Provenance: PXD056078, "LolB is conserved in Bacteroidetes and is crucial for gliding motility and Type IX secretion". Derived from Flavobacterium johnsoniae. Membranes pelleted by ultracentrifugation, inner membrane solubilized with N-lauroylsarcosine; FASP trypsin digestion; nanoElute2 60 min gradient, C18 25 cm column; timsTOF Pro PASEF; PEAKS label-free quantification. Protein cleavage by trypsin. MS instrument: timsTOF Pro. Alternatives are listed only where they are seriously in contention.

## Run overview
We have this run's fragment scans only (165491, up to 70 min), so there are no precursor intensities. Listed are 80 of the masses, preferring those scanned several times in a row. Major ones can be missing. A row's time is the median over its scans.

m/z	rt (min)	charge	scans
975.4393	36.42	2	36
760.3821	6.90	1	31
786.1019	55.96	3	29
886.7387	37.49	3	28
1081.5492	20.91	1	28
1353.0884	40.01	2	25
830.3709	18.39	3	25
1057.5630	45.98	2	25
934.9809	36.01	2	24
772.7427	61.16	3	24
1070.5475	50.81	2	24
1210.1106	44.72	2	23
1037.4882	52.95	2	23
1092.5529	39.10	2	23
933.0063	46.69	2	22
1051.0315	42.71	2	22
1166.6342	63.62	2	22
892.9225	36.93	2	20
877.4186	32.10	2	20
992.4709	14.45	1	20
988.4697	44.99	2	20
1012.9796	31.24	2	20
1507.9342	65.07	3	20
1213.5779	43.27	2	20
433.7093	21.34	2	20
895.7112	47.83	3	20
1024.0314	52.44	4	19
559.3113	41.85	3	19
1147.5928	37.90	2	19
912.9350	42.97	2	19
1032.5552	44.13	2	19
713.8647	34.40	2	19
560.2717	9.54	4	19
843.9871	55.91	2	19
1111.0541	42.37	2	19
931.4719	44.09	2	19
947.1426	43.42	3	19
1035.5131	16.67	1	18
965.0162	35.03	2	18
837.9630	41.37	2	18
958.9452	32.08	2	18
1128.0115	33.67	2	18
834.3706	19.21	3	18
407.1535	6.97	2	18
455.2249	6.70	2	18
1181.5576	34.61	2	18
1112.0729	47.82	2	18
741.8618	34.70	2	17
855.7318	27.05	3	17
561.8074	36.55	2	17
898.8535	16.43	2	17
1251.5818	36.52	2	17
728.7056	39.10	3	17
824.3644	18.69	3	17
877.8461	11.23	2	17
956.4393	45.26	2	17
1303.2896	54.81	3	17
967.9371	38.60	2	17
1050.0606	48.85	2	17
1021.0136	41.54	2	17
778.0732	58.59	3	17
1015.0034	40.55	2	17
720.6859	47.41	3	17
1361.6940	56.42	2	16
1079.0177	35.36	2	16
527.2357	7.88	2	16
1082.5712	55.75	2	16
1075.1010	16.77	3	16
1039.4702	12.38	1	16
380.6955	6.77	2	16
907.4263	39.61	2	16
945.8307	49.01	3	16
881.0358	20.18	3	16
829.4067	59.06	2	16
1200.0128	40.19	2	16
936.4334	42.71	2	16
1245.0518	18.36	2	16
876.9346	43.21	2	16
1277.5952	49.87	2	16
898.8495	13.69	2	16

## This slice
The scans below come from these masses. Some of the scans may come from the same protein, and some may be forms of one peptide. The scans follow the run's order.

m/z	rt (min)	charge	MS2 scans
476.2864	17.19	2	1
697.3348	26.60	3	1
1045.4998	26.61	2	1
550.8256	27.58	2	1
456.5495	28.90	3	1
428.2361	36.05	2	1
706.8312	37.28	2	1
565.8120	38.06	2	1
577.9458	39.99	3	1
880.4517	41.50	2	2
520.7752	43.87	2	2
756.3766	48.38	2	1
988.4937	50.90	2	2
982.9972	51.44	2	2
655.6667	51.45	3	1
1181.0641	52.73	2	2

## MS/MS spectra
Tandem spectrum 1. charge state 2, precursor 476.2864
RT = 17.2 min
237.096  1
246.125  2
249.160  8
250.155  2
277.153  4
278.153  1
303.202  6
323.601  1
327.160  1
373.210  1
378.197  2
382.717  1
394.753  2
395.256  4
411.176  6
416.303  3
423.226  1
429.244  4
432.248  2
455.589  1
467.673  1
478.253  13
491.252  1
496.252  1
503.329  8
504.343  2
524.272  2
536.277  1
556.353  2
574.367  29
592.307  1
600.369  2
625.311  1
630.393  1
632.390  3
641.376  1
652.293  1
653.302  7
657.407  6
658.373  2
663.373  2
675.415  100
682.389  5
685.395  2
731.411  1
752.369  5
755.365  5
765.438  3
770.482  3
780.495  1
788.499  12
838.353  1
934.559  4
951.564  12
Putative peptide: YITASLKR [99%]
Protein: Type I restriction enzyme endonuclease subunit (Fjoh_4396, A5FBL4)
Peak identities:
237.096  1 [?]
246.125  2 [?]
249.160  8 [a(2)]
250.155  2 [?]
277.153  4 [b(2)]
278.153  1 [?]
303.202  6 [?]
323.601  1 [?]
327.160  1 [?]
373.210  1 [internal ITAS]
378.197  2 [b(3)]
382.717  1 [?]
394.753  2 [y(7)^2]
395.256  4 [?]
411.176  6 [?]
416.303  3 [y(3)]
423.226  1 [?]
429.244  4 [?]
432.248  2 [?]
455.589  1 [?]
467.673  1 [?]
478.253  13 [?]
491.252  1 [?]
496.252  1 [?]
503.329  8 [y(4)]
504.343  2 [?]
524.272  2 [?]
536.277  1 [b(5)]
556.353  2 [y(5)-H2O]
574.367  29 [y(5)]
592.307  1 [?]
600.369  2 [?]
625.311  1 [?]
630.393  1 [?]
632.390  3 [?]
641.376  1 [?]
652.293  1 [?]
653.302  7 [?]
657.407  6 [y(6)-H2O]
658.373  2 [?]
663.373  2 [?]
675.415  100 [y(6)]
682.389  5 [?]
685.395  2 [?]
731.411  1 [?]
752.369  5 [?]
755.365  5 [?]
765.438  3 [?]
770.482  3 [y(7)-H2O]
780.495  1 [?]
788.499  12 [y(7)]
838.353  1 [?]
934.559  4 [?]
951.564  12 [precursor]

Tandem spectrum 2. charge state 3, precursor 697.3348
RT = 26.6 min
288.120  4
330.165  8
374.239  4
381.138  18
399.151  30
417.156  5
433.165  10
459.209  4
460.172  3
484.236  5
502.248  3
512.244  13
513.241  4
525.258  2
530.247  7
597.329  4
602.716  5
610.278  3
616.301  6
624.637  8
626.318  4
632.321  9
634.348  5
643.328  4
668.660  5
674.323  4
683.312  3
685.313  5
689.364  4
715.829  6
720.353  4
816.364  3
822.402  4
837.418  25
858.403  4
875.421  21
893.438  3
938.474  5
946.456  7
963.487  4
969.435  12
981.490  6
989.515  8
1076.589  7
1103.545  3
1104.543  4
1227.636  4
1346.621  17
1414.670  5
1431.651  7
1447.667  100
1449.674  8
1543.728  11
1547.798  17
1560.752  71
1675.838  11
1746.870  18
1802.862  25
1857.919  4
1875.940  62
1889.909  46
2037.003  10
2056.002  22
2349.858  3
Putative peptide: EASELITDENLNEEEAKR [90%]
Protein: Type I restriction enzyme endonuclease subunit (Fjoh_4396, A5FBL4)
Peak identities:
288.120  4 [b(3)]
330.165  8 [internal SEL]
374.239  4 [?]
381.138  18 [?]
399.151  30 [b(4)-H2O]
417.156  5 [b(4)]
433.165  10 [?]
459.209  4 [internal ITDE]
460.172  3 [?]
484.236  5 [?]
502.248  3 [a(5)]
512.244  13 [?]
513.241  4 [?]
525.258  2 [?]
530.247  7 [b(5)]
597.329  4 [?]
602.716  5 [?]
610.278  3 [?]
616.301  6 [y(10)^2]
624.637  8 [?]
626.318  4 [?]
632.321  9 [?]
634.348  5 [?]
643.328  4 [b(6)]
668.660  5 [?]
674.323  4 [?]
683.312  3 [?]
685.313  5 [?]
689.364  4 [?]
715.829  6 [y(12)-NH3^2]
720.353  4 [?]
816.364  3 [?]
822.402  4 [?]
837.418  25 [y(14)^2]
858.403  4 [y(7)-NH3]
875.421  21 [y(7)]
893.438  3 [y(15)-NH3^2]
938.474  5 [?]
946.456  7 [?]
963.487  4 [?]
969.435  12 [?]
981.490  6 [?]
989.515  8 [?]
1076.589  7 [?]
1103.545  3 [?]
1104.543  4 [?]
1227.636  4 [?]
1346.621  17 [y(11)]
1414.670  5 [?]
1431.651  7 [?]
1447.667  100 [y(12)]
1449.674  8 [?]
1543.728  11 [y(13)-NH3]
1547.798  17 [?]
1560.752  71 [y(13)]
1675.838  11 [?]
1746.870  18 [?]
1802.862  25 [y(15)]
1857.919  4 [?]
1875.940  62 [?]
1889.909  46 [y(16)]
2037.003  10 [?]
2056.002  22 [?]
2349.858  3 [?]

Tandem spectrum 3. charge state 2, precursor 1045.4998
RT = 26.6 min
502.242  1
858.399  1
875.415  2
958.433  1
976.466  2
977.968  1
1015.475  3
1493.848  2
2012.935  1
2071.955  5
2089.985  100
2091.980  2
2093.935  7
Putative peptide: EASELITDENLNEEEAKR [60%]
Protein: Type I restriction enzyme endonuclease subunit (Fjoh_4396, A5FBL4), if the peptide is right
Peak identities:
502.242  1 [?]
858.399  1 [y(7)-NH3]
875.415  2 [y(7)]
958.433  1 [b(17)^2]
976.466  2 [?]
977.968  1 [?]
1015.475  3 [?]
1493.848  2 [?]
2012.935  1 [?]
2071.955  5 [?]
2089.985  100 [precursor]
2091.980  2 [?]
2093.935  7 [?]

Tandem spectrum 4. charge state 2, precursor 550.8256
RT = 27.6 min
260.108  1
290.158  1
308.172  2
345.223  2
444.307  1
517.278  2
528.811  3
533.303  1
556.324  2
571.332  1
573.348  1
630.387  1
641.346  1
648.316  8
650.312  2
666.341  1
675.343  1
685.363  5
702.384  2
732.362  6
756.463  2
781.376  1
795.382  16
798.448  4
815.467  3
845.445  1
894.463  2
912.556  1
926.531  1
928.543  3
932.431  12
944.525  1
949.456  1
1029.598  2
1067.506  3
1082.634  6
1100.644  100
Putative peptide: ATLIEEIRR [90%]
Protein: Type I restriction enzyme endonuclease subunit (Fjoh_4396, A5FBL4)
Peak identities:
260.108  1 [?]
290.158  1 [?]
308.172  2 [?]
345.223  2 [?]
444.307  1 [y(3)]
517.278  2 [?]
528.811  3 [?]
533.303  1 [?]
556.324  2 [y(4)-NH3]
571.332  1 [?]
573.348  1 [y(4)]
630.387  1 [?]
641.346  1 [?]
648.316  8 [?]
650.312  2 [?]
666.341  1 [?]
675.343  1 [?]
685.363  5 [y(5)-NH3]
702.384  2 [y(5)]
732.362  6 [?]
756.463  2 [?]
781.376  1 [?]
795.382  16 [?]
798.448  4 [y(6)-NH3]
815.467  3 [y(6)]
845.445  1 [?]
894.463  2 [?]
912.556  1 [?]
926.531  1 [b(8)]
928.543  3 [y(7)]
932.431  12 [?]
944.525  1 [?]
949.456  1 [?]
1029.598  2 [y(8)]
1067.506  3 [?]
1082.634  6 [?]
1100.644  100 [?]

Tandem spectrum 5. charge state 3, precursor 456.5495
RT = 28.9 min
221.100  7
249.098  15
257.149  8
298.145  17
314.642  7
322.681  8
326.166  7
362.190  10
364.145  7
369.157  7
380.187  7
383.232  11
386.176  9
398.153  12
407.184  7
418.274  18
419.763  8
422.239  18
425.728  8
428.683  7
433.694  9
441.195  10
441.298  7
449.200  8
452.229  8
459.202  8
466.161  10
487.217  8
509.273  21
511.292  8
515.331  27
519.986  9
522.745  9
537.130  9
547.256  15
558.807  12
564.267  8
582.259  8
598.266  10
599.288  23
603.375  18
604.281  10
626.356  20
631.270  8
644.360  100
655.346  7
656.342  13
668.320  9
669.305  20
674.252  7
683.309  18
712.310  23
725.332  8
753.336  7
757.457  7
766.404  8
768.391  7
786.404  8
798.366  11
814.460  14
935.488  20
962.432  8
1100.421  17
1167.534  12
Putative peptide: MEHLSNFSFQK [90%]
Protein: 16S rRNA (Guanine(966)-N(2))-methyltransferase RsmD (SAMN05444388_11417, A0A1M5UJ91)
Peak identities:
221.100  7 [?]
249.098  15 [?]
257.149  8 [?]
298.145  17 [?]
314.642  7 [?]
322.681  8 [?]
326.166  7 [?]
362.190  10 [?]
364.145  7 [?]
369.157  7 [?]
380.187  7 [?]
383.232  11 [?]
386.176  9 [?]
398.153  12 [b(3)]
407.184  7 [?]
418.274  18 [?]
419.763  8 [?]
422.239  18 [y(3)]
425.728  8 [?]
428.683  7 [?]
433.694  9 [?]
441.195  10 [?]
441.298  7 [?]
449.200  8 [?]
452.229  8 [?]
459.202  8 [?]
466.161  10 [?]
487.217  8 [?]
509.273  21 [y(4)]
511.292  8 [?]
515.331  27 [?]
519.986  9 [?]
522.745  9 [?]
537.130  9 [?]
547.256  15 [?]
558.807  12 [?]
564.267  8 [?]
582.259  8 [?]
598.266  10 [b(5)]
599.288  23 [?]
603.375  18 [?]
604.281  10 [?]
626.356  20 [?]
631.270  8 [?]
644.360  100 [?]
655.346  7 [?]
656.342  13 [y(5)]
668.320  9 [?]
669.305  20 [?]
674.252  7 [?]
683.309  18 [?]
712.310  23 [b(6)]
725.332  8 [?]
753.336  7 [?]
757.457  7 [?]
766.404  8 [?]
768.391  7 [?]
786.404  8 [?]
798.366  11 [?]
814.460  14 [?]
935.488  20 [?]
962.432  8 [?]
1100.421  17 [?]
1167.534  12 [?]

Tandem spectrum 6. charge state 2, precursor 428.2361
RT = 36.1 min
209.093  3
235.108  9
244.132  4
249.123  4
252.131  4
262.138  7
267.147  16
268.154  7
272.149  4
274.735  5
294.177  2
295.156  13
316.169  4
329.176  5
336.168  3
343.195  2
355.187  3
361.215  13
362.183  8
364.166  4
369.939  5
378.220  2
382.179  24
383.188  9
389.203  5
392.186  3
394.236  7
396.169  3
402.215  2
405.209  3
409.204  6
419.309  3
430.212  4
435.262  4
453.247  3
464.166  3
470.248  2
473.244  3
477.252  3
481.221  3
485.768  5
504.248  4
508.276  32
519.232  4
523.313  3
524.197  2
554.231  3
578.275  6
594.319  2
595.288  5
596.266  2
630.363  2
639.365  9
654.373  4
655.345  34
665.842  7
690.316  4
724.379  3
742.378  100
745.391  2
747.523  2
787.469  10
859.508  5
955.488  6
Putative peptide: ISFFVDK [99%]
Protein: Type I restriction enzyme endonuclease subunit (Fjoh_4396, A5FBL4)
Peak identities:
209.093  3 [?]
235.108  9 [internal SF]
244.132  4 [y(2)-H2O]
249.123  4 [?]
252.131  4 [?]
262.138  7 [y(2)]
267.147  16 [?]
268.154  7 [?]
272.149  4 [?]
274.735  5 [?]
294.177  2 [?]
295.156  13 [?]
316.169  4 [?]
329.176  5 [?]
336.168  3 [?]
343.195  2 [y(3)-H2O]
355.187  3 [?]
361.215  13 [y(3)]
362.183  8 [?]
364.166  4 [internal SFF-H2O]
369.939  5 [?]
378.220  2 [?]
382.179  24 [internal SFF]
383.188  9 [?]
389.203  5 [?]
392.186  3 [?]
394.236  7 [?]
396.169  3 [?]
402.215  2 [?]
405.209  3 [?]
409.204  6 [?]
419.309  3 [?]
430.212  4 [?]
435.262  4 [?]
453.247  3 [?]
464.166  3 [?]
470.248  2 [?]
473.244  3 [?]
477.252  3 [b(4)-H2O]
481.221  3 [?]
485.768  5 [?]
504.248  4 [?]
508.276  32 [y(4)]
519.232  4 [?]
523.313  3 [?]
524.197  2 [?]
554.231  3 [?]
578.275  6 [?]
594.319  2 [b(5)]
595.288  5 [?]
596.266  2 [?]
630.363  2 [?]
639.365  9 [?]
654.373  4 [?]
655.345  34 [y(5)]
665.842  7 [?]
690.316  4 [?]
724.379  3 [y(6)-H2O]
742.378  100 [y(6)]
745.391  2 [?]
747.523  2 [?]
787.469  10 [?]
859.508  5 [?]
955.488  6 [?]

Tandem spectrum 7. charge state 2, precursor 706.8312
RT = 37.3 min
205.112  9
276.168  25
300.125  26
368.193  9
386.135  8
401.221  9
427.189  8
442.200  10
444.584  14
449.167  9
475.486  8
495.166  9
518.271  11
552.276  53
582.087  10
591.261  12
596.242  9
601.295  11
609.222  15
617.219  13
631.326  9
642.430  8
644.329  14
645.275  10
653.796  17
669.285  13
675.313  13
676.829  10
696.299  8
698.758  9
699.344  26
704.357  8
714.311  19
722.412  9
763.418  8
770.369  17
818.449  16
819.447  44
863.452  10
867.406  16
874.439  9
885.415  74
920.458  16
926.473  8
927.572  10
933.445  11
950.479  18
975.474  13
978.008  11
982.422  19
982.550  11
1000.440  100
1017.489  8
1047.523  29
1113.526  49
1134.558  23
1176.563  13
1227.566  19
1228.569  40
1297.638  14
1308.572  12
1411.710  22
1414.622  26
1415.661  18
Putative peptide: NANIDDAFFETR [99%]
Protein: 3-oxoacyl-[acyl-carrier-protein] synthase 1 (SAMN05444388_101843, A0A1M5HFP8)
Peak identities:
205.112  9 [?]
276.168  25 [y(2)]
300.125  26 [b(3)]
368.193  9 [?]
386.135  8 [?]
401.221  9 [?]
427.189  8 [?]
442.200  10 [?]
444.584  14 [?]
449.167  9 [internal DDAF]
475.486  8 [?]
495.166  9 [?]
518.271  11 [?]
552.276  53 [y(4)]
582.087  10 [?]
591.261  12 [?]
596.242  9 [?]
601.295  11 [?]
609.222  15 [?]
617.219  13 [?]
631.326  9 [?]
642.430  8 [?]
644.329  14 [?]
645.275  10 [?]
653.796  17 [?]
669.285  13 [?]
675.313  13 [?]
676.829  10 [?]
696.299  8 [b(7)-H2O]
698.758  9 [?]
699.344  26 [y(5)]
704.357  8 [?]
714.311  19 [b(7)]
722.412  9 [?]
763.418  8 [?]
770.369  17 [y(6)]
818.449  16 [?]
819.447  44 [?]
863.452  10 [?]
867.406  16 [y(7)-H2O]
874.439  9 [?]
885.415  74 [y(7)]
920.458  16 [?]
926.473  8 [?]
927.572  10 [?]
933.445  11 [?]
950.479  18 [?]
975.474  13 [?]
978.008  11 [?]
982.422  19 [y(8)-H2O]
982.550  11 [?]
1000.440  100 [y(8)]
1017.489  8 [?]
1047.523  29 [?]
1113.526  49 [y(9)]
1134.558  23 [?]
1176.563  13 [?]
1227.566  19 [y(10)]
1228.569  40 [?]
1297.638  14 [?]
1308.572  12 [?]
1411.710  22 [?]
1414.622  26 [?]
1415.661  18 [?]

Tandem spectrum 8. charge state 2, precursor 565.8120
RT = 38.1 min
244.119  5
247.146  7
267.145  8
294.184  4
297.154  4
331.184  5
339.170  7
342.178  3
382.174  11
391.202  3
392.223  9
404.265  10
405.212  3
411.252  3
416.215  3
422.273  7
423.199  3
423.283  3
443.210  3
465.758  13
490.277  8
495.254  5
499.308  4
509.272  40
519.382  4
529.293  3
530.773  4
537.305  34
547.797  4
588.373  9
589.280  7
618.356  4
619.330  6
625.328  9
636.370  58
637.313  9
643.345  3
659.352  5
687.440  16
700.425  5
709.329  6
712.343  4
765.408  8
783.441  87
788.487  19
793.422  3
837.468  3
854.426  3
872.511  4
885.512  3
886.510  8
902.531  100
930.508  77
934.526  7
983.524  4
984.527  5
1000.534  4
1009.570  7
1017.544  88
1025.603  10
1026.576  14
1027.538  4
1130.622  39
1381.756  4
Relative to scan 6, the neutral mass is about 275.15 Da heavier. Shifted by that mass: scan 6's y(3) to 636.37 (y(5) here), y(4) to 783.44 (y(6) here), y(5) to 930.51 (y(7) here), y(6) to 1017.54 (y(8) here).
Putative peptide: ISFFVDKFK [99%]
Protein: Type I restriction enzyme endonuclease subunit (Fjoh_4396, A5FBL4)
Peak identities:
244.119  5 [?]
247.146  7 [internal FV]
267.145  8 [?]
294.184  4 [y(2)]
297.154  4 [?]
331.184  5 [?]
339.170  7 [?]
342.178  3 [?]
382.174  11 [internal SFF]
391.202  3 [?]
392.223  9 [y(6)^2]
404.265  10 [y(3)-H2O]
405.212  3 [?]
411.252  3 [?]
416.215  3 [?]
422.273  7 [y(3)]
423.199  3 [?]
423.283  3 [?]
443.210  3 [?]
465.758  13 [y(7)^2]
490.277  8 [?]
495.254  5 [b(4)]
499.308  4 [?]
509.272  40 [y(8)^2]
519.382  4 [?]
529.293  3 [?]
530.773  4 [?]
537.305  34 [y(4)]
547.797  4 [?]
588.373  9 [?]
589.280  7 [?]
618.356  4 [y(5)-H2O]
619.330  6 [?]
625.328  9 [?]
636.370  58 [y(5)]
637.313  9 [?]
643.345  3 [?]
659.352  5 [?]
687.440  16 [?]
700.425  5 [?]
709.329  6 [?]
712.343  4 [?]
765.408  8 [?]
783.441  87 [y(6)]
788.487  19 [?]
793.422  3 [?]
837.468  3 [?]
854.426  3 [?]
872.511  4 [?]
885.512  3 [?]
886.510  8 [?]
902.531  100 [?]
930.508  77 [y(7)]
934.526  7 [?]
983.524  4 [?]
984.527  5 [b(8)]
1000.534  4 [?]
1009.570  7 [?]
1017.544  88 [y(8)]
1025.603  10 [?]
1026.576  14 [?]
1027.538  4 [?]
1130.622  39 [precursor]
1381.756  4 [?]
Probable co-eluting peptide: NLNTVTNLLK, charge 2, m/z 565.33; its peaks: b(3) 342.18, y(5) 588.37, b(6) 643.35, y(6) 687.44, y(7) 788.49, y(8) 902.53

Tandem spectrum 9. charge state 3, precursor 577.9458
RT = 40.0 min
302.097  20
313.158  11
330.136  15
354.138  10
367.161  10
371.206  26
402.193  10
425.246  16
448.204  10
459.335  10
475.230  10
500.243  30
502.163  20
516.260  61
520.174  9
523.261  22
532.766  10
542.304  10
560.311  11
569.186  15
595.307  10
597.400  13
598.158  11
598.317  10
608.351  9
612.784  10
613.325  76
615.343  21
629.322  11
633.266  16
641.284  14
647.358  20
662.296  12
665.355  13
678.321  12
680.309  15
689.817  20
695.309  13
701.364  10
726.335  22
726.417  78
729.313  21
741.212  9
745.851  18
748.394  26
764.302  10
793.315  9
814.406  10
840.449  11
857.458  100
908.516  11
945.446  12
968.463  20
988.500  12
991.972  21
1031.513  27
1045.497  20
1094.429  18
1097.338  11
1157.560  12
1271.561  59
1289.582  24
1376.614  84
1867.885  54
Putative peptide: ELLSEDGMMIIEHSK [99%]
Protein: 16S rRNA (Guanine(966)-N(2))-methyltransferase RsmD (SAMN05444388_11417, A0A1M5UJ91)
Peak identities:
302.097  20 [internal EDG]
313.158  11 [?]
330.136  15 [?]
354.138  10 [internal EHS]
367.161  10 [?]
371.206  26 [y(3)]
402.193  10 [?]
425.246  16 [b(4)-H2O]
448.204  10 [?]
459.335  10 [?]
475.230  10 [?]
500.243  30 [y(4)]
502.163  20 [?]
516.260  61 [?]
520.174  9 [?]
523.261  22 [y(9)^2]
532.766  10 [?]
542.304  10 [?]
560.311  11 [?]
569.186  15 [?]
595.307  10 [?]
597.400  13 [?]
598.158  11 [?]
598.317  10 [?]
608.351  9 [?]
612.784  10 [?]
613.325  76 [y(5)]
615.343  21 [?]
629.322  11 [?]
633.266  16 [?]
641.284  14 [?]
647.358  20 [?]
662.296  12 [?]
665.355  13 [?]
678.321  12 [?]
680.309  15 [y(12)-NH3^2]
689.817  20 [?]
695.309  13 [?]
701.364  10 [?]
726.335  22 [b(7)-H2O]
726.417  78 [y(6)]
729.313  21 [?]
741.212  9 [?]
745.851  18 [?]
748.394  26 [?]
764.302  10 [?]
793.315  9 [?]
814.406  10 [?]
840.449  11 [?]
857.458  100 [y(7)]
908.516  11 [?]
945.446  12 [?]
968.463  20 [?]
988.500  12 [y(8)]
991.972  21 [?]
1031.513  27 [?]
1045.497  20 [y(9)]
1094.429  18 [?]
1097.338  11 [?]
1157.560  12 [?]
1271.561  59 [y(11)-H2O]
1289.582  24 [y(11)]
1376.614  84 [y(12)]
1867.885  54 [?]

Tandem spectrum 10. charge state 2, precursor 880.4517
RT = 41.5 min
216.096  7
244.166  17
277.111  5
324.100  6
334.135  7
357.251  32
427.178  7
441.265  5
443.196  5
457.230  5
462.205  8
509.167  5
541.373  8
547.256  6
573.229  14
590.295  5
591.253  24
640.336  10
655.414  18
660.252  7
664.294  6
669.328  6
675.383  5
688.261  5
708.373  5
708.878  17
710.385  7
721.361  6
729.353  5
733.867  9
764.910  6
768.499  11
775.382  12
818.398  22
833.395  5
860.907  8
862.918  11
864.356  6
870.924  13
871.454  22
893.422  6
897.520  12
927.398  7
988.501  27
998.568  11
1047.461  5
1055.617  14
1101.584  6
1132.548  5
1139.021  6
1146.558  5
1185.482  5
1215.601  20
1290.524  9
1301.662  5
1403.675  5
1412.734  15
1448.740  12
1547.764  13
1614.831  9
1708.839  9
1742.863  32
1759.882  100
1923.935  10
Putative peptide: EFANENGTELNAILPK [99%]
Protein: Type I restriction enzyme endonuclease subunit (Fjoh_4396, A5FBL4)
Peak identities:
216.096  7 [?]
244.166  17 [y(2)]
277.111  5 [?]
324.100  6 [?]
334.135  7 [?]
357.251  32 [y(3)]
427.178  7 [?]
441.265  5 [?]
443.196  5 [?]
457.230  5 [?]
462.205  8 [b(4)]
509.167  5 [?]
541.373  8 [y(5)]
547.256  6 [?]
573.229  14 [b(5)-H2O]
590.295  5 [?]
591.253  24 [?]
640.336  10 [?]
655.414  18 [y(6)]
660.252  7 [?]
664.294  6 [?]
669.328  6 [?]
675.383  5 [?]
688.261  5 [b(6)-NH3]
708.373  5 [?]
708.878  17 [?]
710.385  7 [?]
721.361  6 [?]
729.353  5 [?]
733.867  9 [?]
764.910  6 [?]
768.499  11 [y(7)]
775.382  12 [?]
818.398  22 [?]
833.395  5 [?]
860.907  8 [?]
862.918  11 [?]
864.356  6 [?]
870.924  13 [?]
871.454  22 [precursor-H2O^2]
893.422  6 [?]
897.520  12 [?]
927.398  7 [?]
988.501  27 [?]
998.568  11 [?]
1047.461  5 [?]
1055.617  14 [y(10)]
1101.584  6 [?]
1132.548  5 [?]
1139.021  6 [?]
1146.558  5 [?]
1185.482  5 [?]
1215.601  20 [?]
1290.524  9 [?]
1301.662  5 [?]
1403.675  5 [?]
1412.734  15 [y(13)]
1448.740  12 [?]
1547.764  13 [?]
1614.831  9 [?]
1708.839  9 [?]
1742.863  32 [?]
1759.882  100 [precursor]
1923.935  10 [?]

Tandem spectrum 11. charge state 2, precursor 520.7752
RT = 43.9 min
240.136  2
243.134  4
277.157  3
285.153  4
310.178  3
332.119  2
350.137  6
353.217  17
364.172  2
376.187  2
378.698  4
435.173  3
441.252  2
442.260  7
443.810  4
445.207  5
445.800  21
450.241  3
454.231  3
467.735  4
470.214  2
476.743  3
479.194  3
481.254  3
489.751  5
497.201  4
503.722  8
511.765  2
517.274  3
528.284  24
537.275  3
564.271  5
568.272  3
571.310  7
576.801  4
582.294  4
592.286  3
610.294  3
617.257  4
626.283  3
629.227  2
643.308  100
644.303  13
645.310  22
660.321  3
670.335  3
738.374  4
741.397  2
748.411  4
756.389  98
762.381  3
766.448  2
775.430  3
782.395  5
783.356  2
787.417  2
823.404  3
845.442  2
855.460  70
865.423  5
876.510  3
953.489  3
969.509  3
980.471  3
Putative peptide: ANVIDSFFK [99%]
Protein: Type I restriction enzyme endonuclease subunit (Fjoh_4396, A5FBL4)
Peak identities:
240.136  2 [?]
243.134  4 [?]
277.157  3 [y(2)-NH3]
285.153  4 [b(3)]
310.178  3 [?]
332.119  2 [?]
350.137  6 [internal DSF]
353.217  17 [?]
364.172  2 [?]
376.187  2 [?]
378.698  4 [y(6)^2]
435.173  3 [?]
441.252  2 [y(3)]
442.260  7 [?]
443.810  4 [?]
445.207  5 [?]
445.800  21 [?]
450.241  3 [?]
454.231  3 [?]
467.735  4 [?]
470.214  2 [?]
476.743  3 [y(8)-NH3^2]
479.194  3 [?]
481.254  3 [?]
489.751  5 [?]
497.201  4 [internal DSFF]
503.722  8 [?]
511.765  2 [precursor-H2O^2]
517.274  3 [?]
528.284  24 [y(4)]
537.275  3 [?]
564.271  5 [?]
568.272  3 [?]
571.310  7 [?]
576.801  4 [?]
582.294  4 [b(6)-H2O]
592.286  3 [?]
610.294  3 [?]
617.257  4 [?]
626.283  3 [y(5)-NH3]
629.227  2 [?]
643.308  100 [y(5)]
644.303  13 [?]
645.310  22 [?]
660.321  3 [?]
670.335  3 [?]
738.374  4 [y(6)-H2O]
741.397  2 [?]
748.411  4 [?]
756.389  98 [y(6)]
762.381  3 [?]
766.448  2 [?]
775.430  3 [?]
782.395  5 [?]
783.356  2 [?]
787.417  2 [?]
823.404  3 [?]
845.442  2 [?]
855.460  70 [y(7)]
865.423  5 [?]
876.510  3 [?]
953.489  3 [?]
969.509  3 [y(8)]
980.471  3 [?]

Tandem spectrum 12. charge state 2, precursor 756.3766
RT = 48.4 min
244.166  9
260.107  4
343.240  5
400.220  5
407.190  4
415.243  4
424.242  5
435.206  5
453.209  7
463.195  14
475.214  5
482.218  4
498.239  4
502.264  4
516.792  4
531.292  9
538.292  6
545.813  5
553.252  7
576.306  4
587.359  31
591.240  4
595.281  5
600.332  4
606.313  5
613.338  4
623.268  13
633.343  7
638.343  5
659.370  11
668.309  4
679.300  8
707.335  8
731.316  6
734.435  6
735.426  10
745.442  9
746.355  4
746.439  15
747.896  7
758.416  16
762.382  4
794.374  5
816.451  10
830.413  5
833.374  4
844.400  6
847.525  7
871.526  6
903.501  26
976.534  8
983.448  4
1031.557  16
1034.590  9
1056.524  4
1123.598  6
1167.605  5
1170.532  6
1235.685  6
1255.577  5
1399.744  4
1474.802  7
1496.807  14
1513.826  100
Putative peptide: EFGFQSALTGMVPK [99%]
Protein: 3-oxoacyl-[acyl-carrier-protein] synthase 1 (SAMN05444388_101843, A0A1M5HFP8)
Peak identities:
244.166  9 [y(2)]
260.107  4 [?]
343.240  5 [y(3)]
400.220  5 [y(8)-NH3^2]
407.190  4 [?]
415.243  4 [?]
424.242  5 [?]
435.206  5 [?]
453.209  7 [?]
463.195  14 [b(4)-H2O]
475.214  5 [?]
482.218  4 [?]
498.239  4 [?]
502.264  4 [?]
516.792  4 [?]
531.292  9 [y(5)]
538.292  6 [?]
545.813  5 [?]
553.252  7 [?]
576.306  4 [?]
587.359  31 [?]
591.240  4 [?]
595.281  5 [?]
600.332  4 [?]
606.313  5 [?]
613.338  4 [?]
623.268  13 [?]
633.343  7 [?]
638.343  5 [?]
659.370  11 [?]
668.309  4 [?]
679.300  8 [?]
707.335  8 [?]
731.316  6 [?]
734.435  6 [?]
735.426  10 [?]
745.442  9 [y(7)]
746.355  4 [?]
746.439  15 [?]
747.896  7 [?]
758.416  16 [?]
762.382  4 [?]
794.374  5 [?]
816.451  10 [y(8)]
830.413  5 [?]
833.374  4 [?]
844.400  6 [?]
847.525  7 [?]
871.526  6 [?]
903.501  26 [y(9)]
976.534  8 [?]
983.448  4 [?]
1031.557  16 [y(10)]
1034.590  9 [?]
1056.524  4 [?]
1123.598  6 [?]
1167.605  5 [?]
1170.532  6 [?]
1235.685  6 [?]
1255.577  5 [?]
1399.744  4 [?]
1474.802  7 [?]
1496.807  14 [?]
1513.826  100 [?]

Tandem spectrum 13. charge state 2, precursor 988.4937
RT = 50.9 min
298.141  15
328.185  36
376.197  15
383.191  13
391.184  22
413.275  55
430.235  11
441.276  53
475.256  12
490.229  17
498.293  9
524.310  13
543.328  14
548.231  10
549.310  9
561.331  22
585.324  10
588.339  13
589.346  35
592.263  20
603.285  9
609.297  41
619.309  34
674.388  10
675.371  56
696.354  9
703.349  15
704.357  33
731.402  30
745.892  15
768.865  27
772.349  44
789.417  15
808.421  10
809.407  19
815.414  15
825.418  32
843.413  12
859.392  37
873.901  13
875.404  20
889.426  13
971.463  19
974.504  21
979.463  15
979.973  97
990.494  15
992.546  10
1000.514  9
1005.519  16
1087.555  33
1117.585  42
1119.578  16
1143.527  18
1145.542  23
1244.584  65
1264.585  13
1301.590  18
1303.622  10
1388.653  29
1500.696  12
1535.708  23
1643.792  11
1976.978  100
Putative peptide: VLDLFSGTGNISYEFASR [99%]
Protein: 16S rRNA (Guanine(966)-N(2))-methyltransferase RsmD (SAMN05444388_11417, A0A1M5UJ91)
Peak identities:
298.141  15 [?]
328.185  36 [b(3)]
376.197  15 [?]
383.191  13 [?]
391.184  22 [?]
413.275  55 [a(4)]
430.235  11 [?]
441.276  53 [b(4)]
475.256  12 [?]
490.229  17 [?]
498.293  9 [?]
524.310  13 [?]
543.328  14 [?]
548.231  10 [?]
549.310  9 [?]
561.331  22 [?]
585.324  10 [?]
588.339  13 [b(5)]
589.346  35 [?]
592.263  20 [y(5)-NH3]
603.285  9 [?]
609.297  41 [y(5)]
619.309  34 [?]
674.388  10 [?]
675.371  56 [b(6)]
696.354  9 [?]
703.349  15 [?]
704.357  33 [?]
731.402  30 [?]
745.892  15 [?]
768.865  27 [?]
772.349  44 [y(6)]
789.417  15 [?]
808.421  10 [?]
809.407  19 [?]
815.414  15 [b(8)-H2O]
825.418  32 [?]
843.413  12 [?]
859.392  37 [y(7)]
873.901  13 [y(16)-NH3^2]
875.404  20 [?]
889.426  13 [?]
971.463  19 [?]
974.504  21 [?]
979.463  15 [?]
979.973  97 [precursor-NH3^2]
990.494  15 [?]
992.546  10 [?]
1000.514  9 [?]
1005.519  16 [?]
1087.555  33 [?]
1117.585  42 [b(11)]
1119.578  16 [?]
1143.527  18 [y(10)]
1145.542  23 [?]
1244.584  65 [y(11)]
1264.585  13 [?]
1301.590  18 [y(12)]
1303.622  10 [?]
1388.653  29 [y(13)]
1500.696  12 [?]
1535.708  23 [y(14)]
1643.792  11 [b(15)]
1976.978  100 [?]

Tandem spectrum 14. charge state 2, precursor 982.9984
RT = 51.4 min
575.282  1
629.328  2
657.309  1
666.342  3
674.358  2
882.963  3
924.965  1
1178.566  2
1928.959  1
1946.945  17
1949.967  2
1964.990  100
Putative peptide: EALFNVLNNHFSFDGLK [90%]
Protein: 16S rRNA (Guanine(966)-N(2))-methyltransferase RsmD (SAMN05444388_11417, A0A1M5UJ91)
Peak identities:
575.282  1 [b(5)]
629.328  2 [?]
657.309  1 [?]
666.342  3 [y(6)]
674.358  2 [b(6)]
882.963  3 [y(15)^2]
924.965  1 [?]
1178.566  2 [y(10)]
1928.959  1 [?]
1946.945  17 [?]
1949.967  2 [?]
1964.990  100 [precursor]

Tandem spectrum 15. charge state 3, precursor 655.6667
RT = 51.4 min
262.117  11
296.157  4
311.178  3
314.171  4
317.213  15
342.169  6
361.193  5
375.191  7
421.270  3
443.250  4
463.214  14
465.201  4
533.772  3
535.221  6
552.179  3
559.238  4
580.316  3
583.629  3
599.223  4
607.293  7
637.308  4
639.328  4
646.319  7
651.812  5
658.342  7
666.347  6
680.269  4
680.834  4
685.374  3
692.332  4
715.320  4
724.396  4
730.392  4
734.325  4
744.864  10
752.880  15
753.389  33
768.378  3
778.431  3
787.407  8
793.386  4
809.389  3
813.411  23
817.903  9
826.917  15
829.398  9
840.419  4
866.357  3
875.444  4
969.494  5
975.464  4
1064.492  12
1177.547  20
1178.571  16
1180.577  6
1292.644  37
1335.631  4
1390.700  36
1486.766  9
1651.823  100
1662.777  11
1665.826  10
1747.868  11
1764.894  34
Putative peptide: EALFNVLNNHFSFDGLK [99%]
Protein: 16S rRNA (Guanine(966)-N(2))-methyltransferase RsmD (SAMN05444388_11417, A0A1M5UJ91)
Peak identities:
262.117  11 [internal FN]
296.157  4 [b(3)-H2O]
311.178  3 [?]
314.171  4 [b(3)]
317.213  15 [y(3)]
342.169  6 [?]
361.193  5 [?]
375.191  7 [?]
421.270  3 [?]
443.250  4 [?]
463.214  14 [?]
465.201  4 [?]
533.772  3 [?]
535.221  6 [?]
552.179  3 [?]
559.238  4 [?]
580.316  3 [?]
583.629  3 [?]
599.223  4 [?]
607.293  7 [?]
637.308  4 [y(11)-H2O^2]
639.328  4 [?]
646.319  7 [y(11)^2]
651.812  5 [?]
658.342  7 [?]
666.347  6 [y(6)]
680.269  4 [?]
680.834  4 [?]
685.374  3 [?]
692.332  4 [?]
715.320  4 [?]
724.396  4 [?]
730.392  4 [?]
734.325  4 [?]
744.864  10 [?]
752.880  15 [y(13)^2]
753.389  33 [?]
768.378  3 [?]
778.431  3 [?]
787.407  8 [?]
793.386  4 [?]
809.389  3 [?]
813.411  23 [y(7)]
817.903  9 [y(14)-NH3^2]
826.917  15 [?]
829.398  9 [?]
840.419  4 [?]
866.357  3 [?]
875.444  4 [?]
969.494  5 [?]
975.464  4 [?]
1064.492  12 [?]
1177.547  20 [?]
1178.571  16 [y(10)]
1180.577  6 [?]
1292.644  37 [?]
1335.631  4 [?]
1390.700  36 [y(12)]
1486.766  9 [y(13)-H2O]
1651.823  100 [y(14)]
1662.777  11 [?]
1665.826  10 [?]
1747.868  11 [y(15)-NH3]
1764.894  34 [y(15)]

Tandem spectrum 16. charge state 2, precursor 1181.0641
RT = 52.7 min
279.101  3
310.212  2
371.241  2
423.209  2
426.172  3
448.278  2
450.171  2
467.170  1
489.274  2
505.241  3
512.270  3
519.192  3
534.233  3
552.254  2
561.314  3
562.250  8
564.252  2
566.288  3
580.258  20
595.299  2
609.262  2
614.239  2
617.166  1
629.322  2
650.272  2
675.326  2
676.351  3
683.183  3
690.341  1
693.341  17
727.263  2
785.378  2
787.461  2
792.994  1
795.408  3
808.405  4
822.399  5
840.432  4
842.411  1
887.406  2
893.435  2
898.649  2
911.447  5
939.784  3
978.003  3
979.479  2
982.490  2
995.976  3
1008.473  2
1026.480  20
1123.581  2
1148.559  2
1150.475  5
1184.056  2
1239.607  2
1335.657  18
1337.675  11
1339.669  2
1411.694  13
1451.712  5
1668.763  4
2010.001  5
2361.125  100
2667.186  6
Putative peptide: TSYDIIFADPPYGLDQAAFEK [90%]
Protein: 16S rRNA (Guanine(966)-N(2))-methyltransferase RsmD (SAMN05444388_11417, A0A1M5UJ91)
Peak identities:
279.101  3 [?]
310.212  2 [?]
371.241  2 [?]
423.209  2 [?]
426.172  3 [?]
448.278  2 [?]
450.171  2 [?]
467.170  1 [b(4)]
489.274  2 [?]
505.241  3 [?]
512.270  3 [?]
519.192  3 [?]
534.233  3 [?]
552.254  2 [?]
561.314  3 [?]
562.250  8 [b(5)-H2O]
564.252  2 [?]
566.288  3 [?]
580.258  20 [b(5)]
595.299  2 [?]
609.262  2 [?]
614.239  2 [?]
617.166  1 [?]
629.322  2 [?]
650.272  2 [?]
675.326  2 [b(6)-H2O]
676.351  3 [?]
683.183  3 [?]
690.341  1 [?]
693.341  17 [b(6)]
727.263  2 [?]
785.378  2 [?]
787.461  2 [?]
792.994  1 [?]
795.408  3 [?]
808.405  4 [?]
822.399  5 [b(7)-H2O]
840.432  4 [?]
842.411  1 [?]
887.406  2 [?]
893.435  2 [b(8)-H2O]
898.649  2 [?]
911.447  5 [b(8)]
939.784  3 [?]
978.003  3 [?]
979.479  2 [?]
982.490  2 [?]
995.976  3 [?]
1008.473  2 [b(9)-H2O]
1026.480  20 [b(9)]
1123.581  2 [?]
1148.559  2 [?]
1150.475  5 [?]
1184.056  2 [?]
1239.607  2 [?]
1335.657  18 [y(12)]
1337.675  11 [?]
1339.669  2 [?]
1411.694  13 [?]
1451.712  5 [?]
1668.763  4 [b(15)]
2010.001  5 [y(18)]
2361.125  100 [precursor]
2667.186  6 [?]

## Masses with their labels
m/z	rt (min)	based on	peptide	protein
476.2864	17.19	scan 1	YITASLKR	Type I restriction enzyme endonuclease subunit (A5FBL4)
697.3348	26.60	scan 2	EASELITDENLNEEEAKR	Type I restriction enzyme endonuclease subunit (A5FBL4)
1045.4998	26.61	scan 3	EASELITDENLNEEEAKR (uncertain)	Type I restriction enzyme endonuclease subunit (A5FBL4), if the peptide is right
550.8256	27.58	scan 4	ATLIEEIRR	Type I restriction enzyme endonuclease subunit (A5FBL4)
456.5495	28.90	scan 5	MEHLSNFSFQK	16S rRNA (Guanine(966)-N(2))-methyltransferase RsmD (A0A1M5UJ91)
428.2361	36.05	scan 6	ISFFVDK	Type I restriction enzyme endonuclease subunit (A5FBL4)
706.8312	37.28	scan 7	NANIDDAFFETR	3-oxoacyl-[acyl-carrier-protein] synthase 1 (A0A1M5HFP8)
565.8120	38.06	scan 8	ISFFVDKFK	Type I restriction enzyme endonuclease subunit (A5FBL4)
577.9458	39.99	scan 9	ELLSEDGMMIIEHSK	16S rRNA (Guanine(966)-N(2))-methyltransferase RsmD (A0A1M5UJ91)
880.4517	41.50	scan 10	EFANENGTELNAILPK	Type I restriction enzyme endonuclease subunit (A5FBL4)
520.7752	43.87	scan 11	ANVIDSFFK	Type I restriction enzyme endonuclease subunit (A5FBL4)
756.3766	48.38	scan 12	EFGFQSALTGMVPK	3-oxoacyl-[acyl-carrier-protein] synthase 1 (A0A1M5HFP8)
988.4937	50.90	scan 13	VLDLFSGTGNISYEFASR	16S rRNA (Guanine(966)-N(2))-methyltransferase RsmD (A0A1M5UJ91)
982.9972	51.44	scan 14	EALFNVLNNHFSFDGLK	16S rRNA (Guanine(966)-N(2))-methyltransferase RsmD (A0A1M5UJ91)
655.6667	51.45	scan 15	EALFNVLNNHFSFDGLK	16S rRNA (Guanine(966)-N(2))-methyltransferase RsmD (A0A1M5UJ91)
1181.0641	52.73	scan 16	TSYDIIFADPPYGLDQAAFEK	16S rRNA (Guanine(966)-N(2))-methyltransferase RsmD (A0A1M5UJ91)

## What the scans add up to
- Scans 1, 2, 4, 6, 8, 10 and 11: 7 peptides of Type I restriction enzyme endonuclease subunit (Fjoh_4396, A5FBL4). These scans cover residues 908-916, 947-955, 964-1005 and 1024-1032 of its 1038 residues. Scan 3 may belong here too.
- Scans 5, 9, 13, 14, 15 and 16: 5 peptides of 16S rRNA (Guanine(966)-N(2))-methyltransferase RsmD (SAMN05444388_11417, A0A1M5UJ91). These scans cover residues 30-64, 109-129, 138-152 and 156-166 of its 202 residues.
- Scans 7 and 12: 2 peptides of 3-oxoacyl-[acyl-carrier-protein] synthase 1 (SAMN05444388_101843, A0A1M5HFP8). These scans cover residues 42-55 and 87-98 of its 411 residues.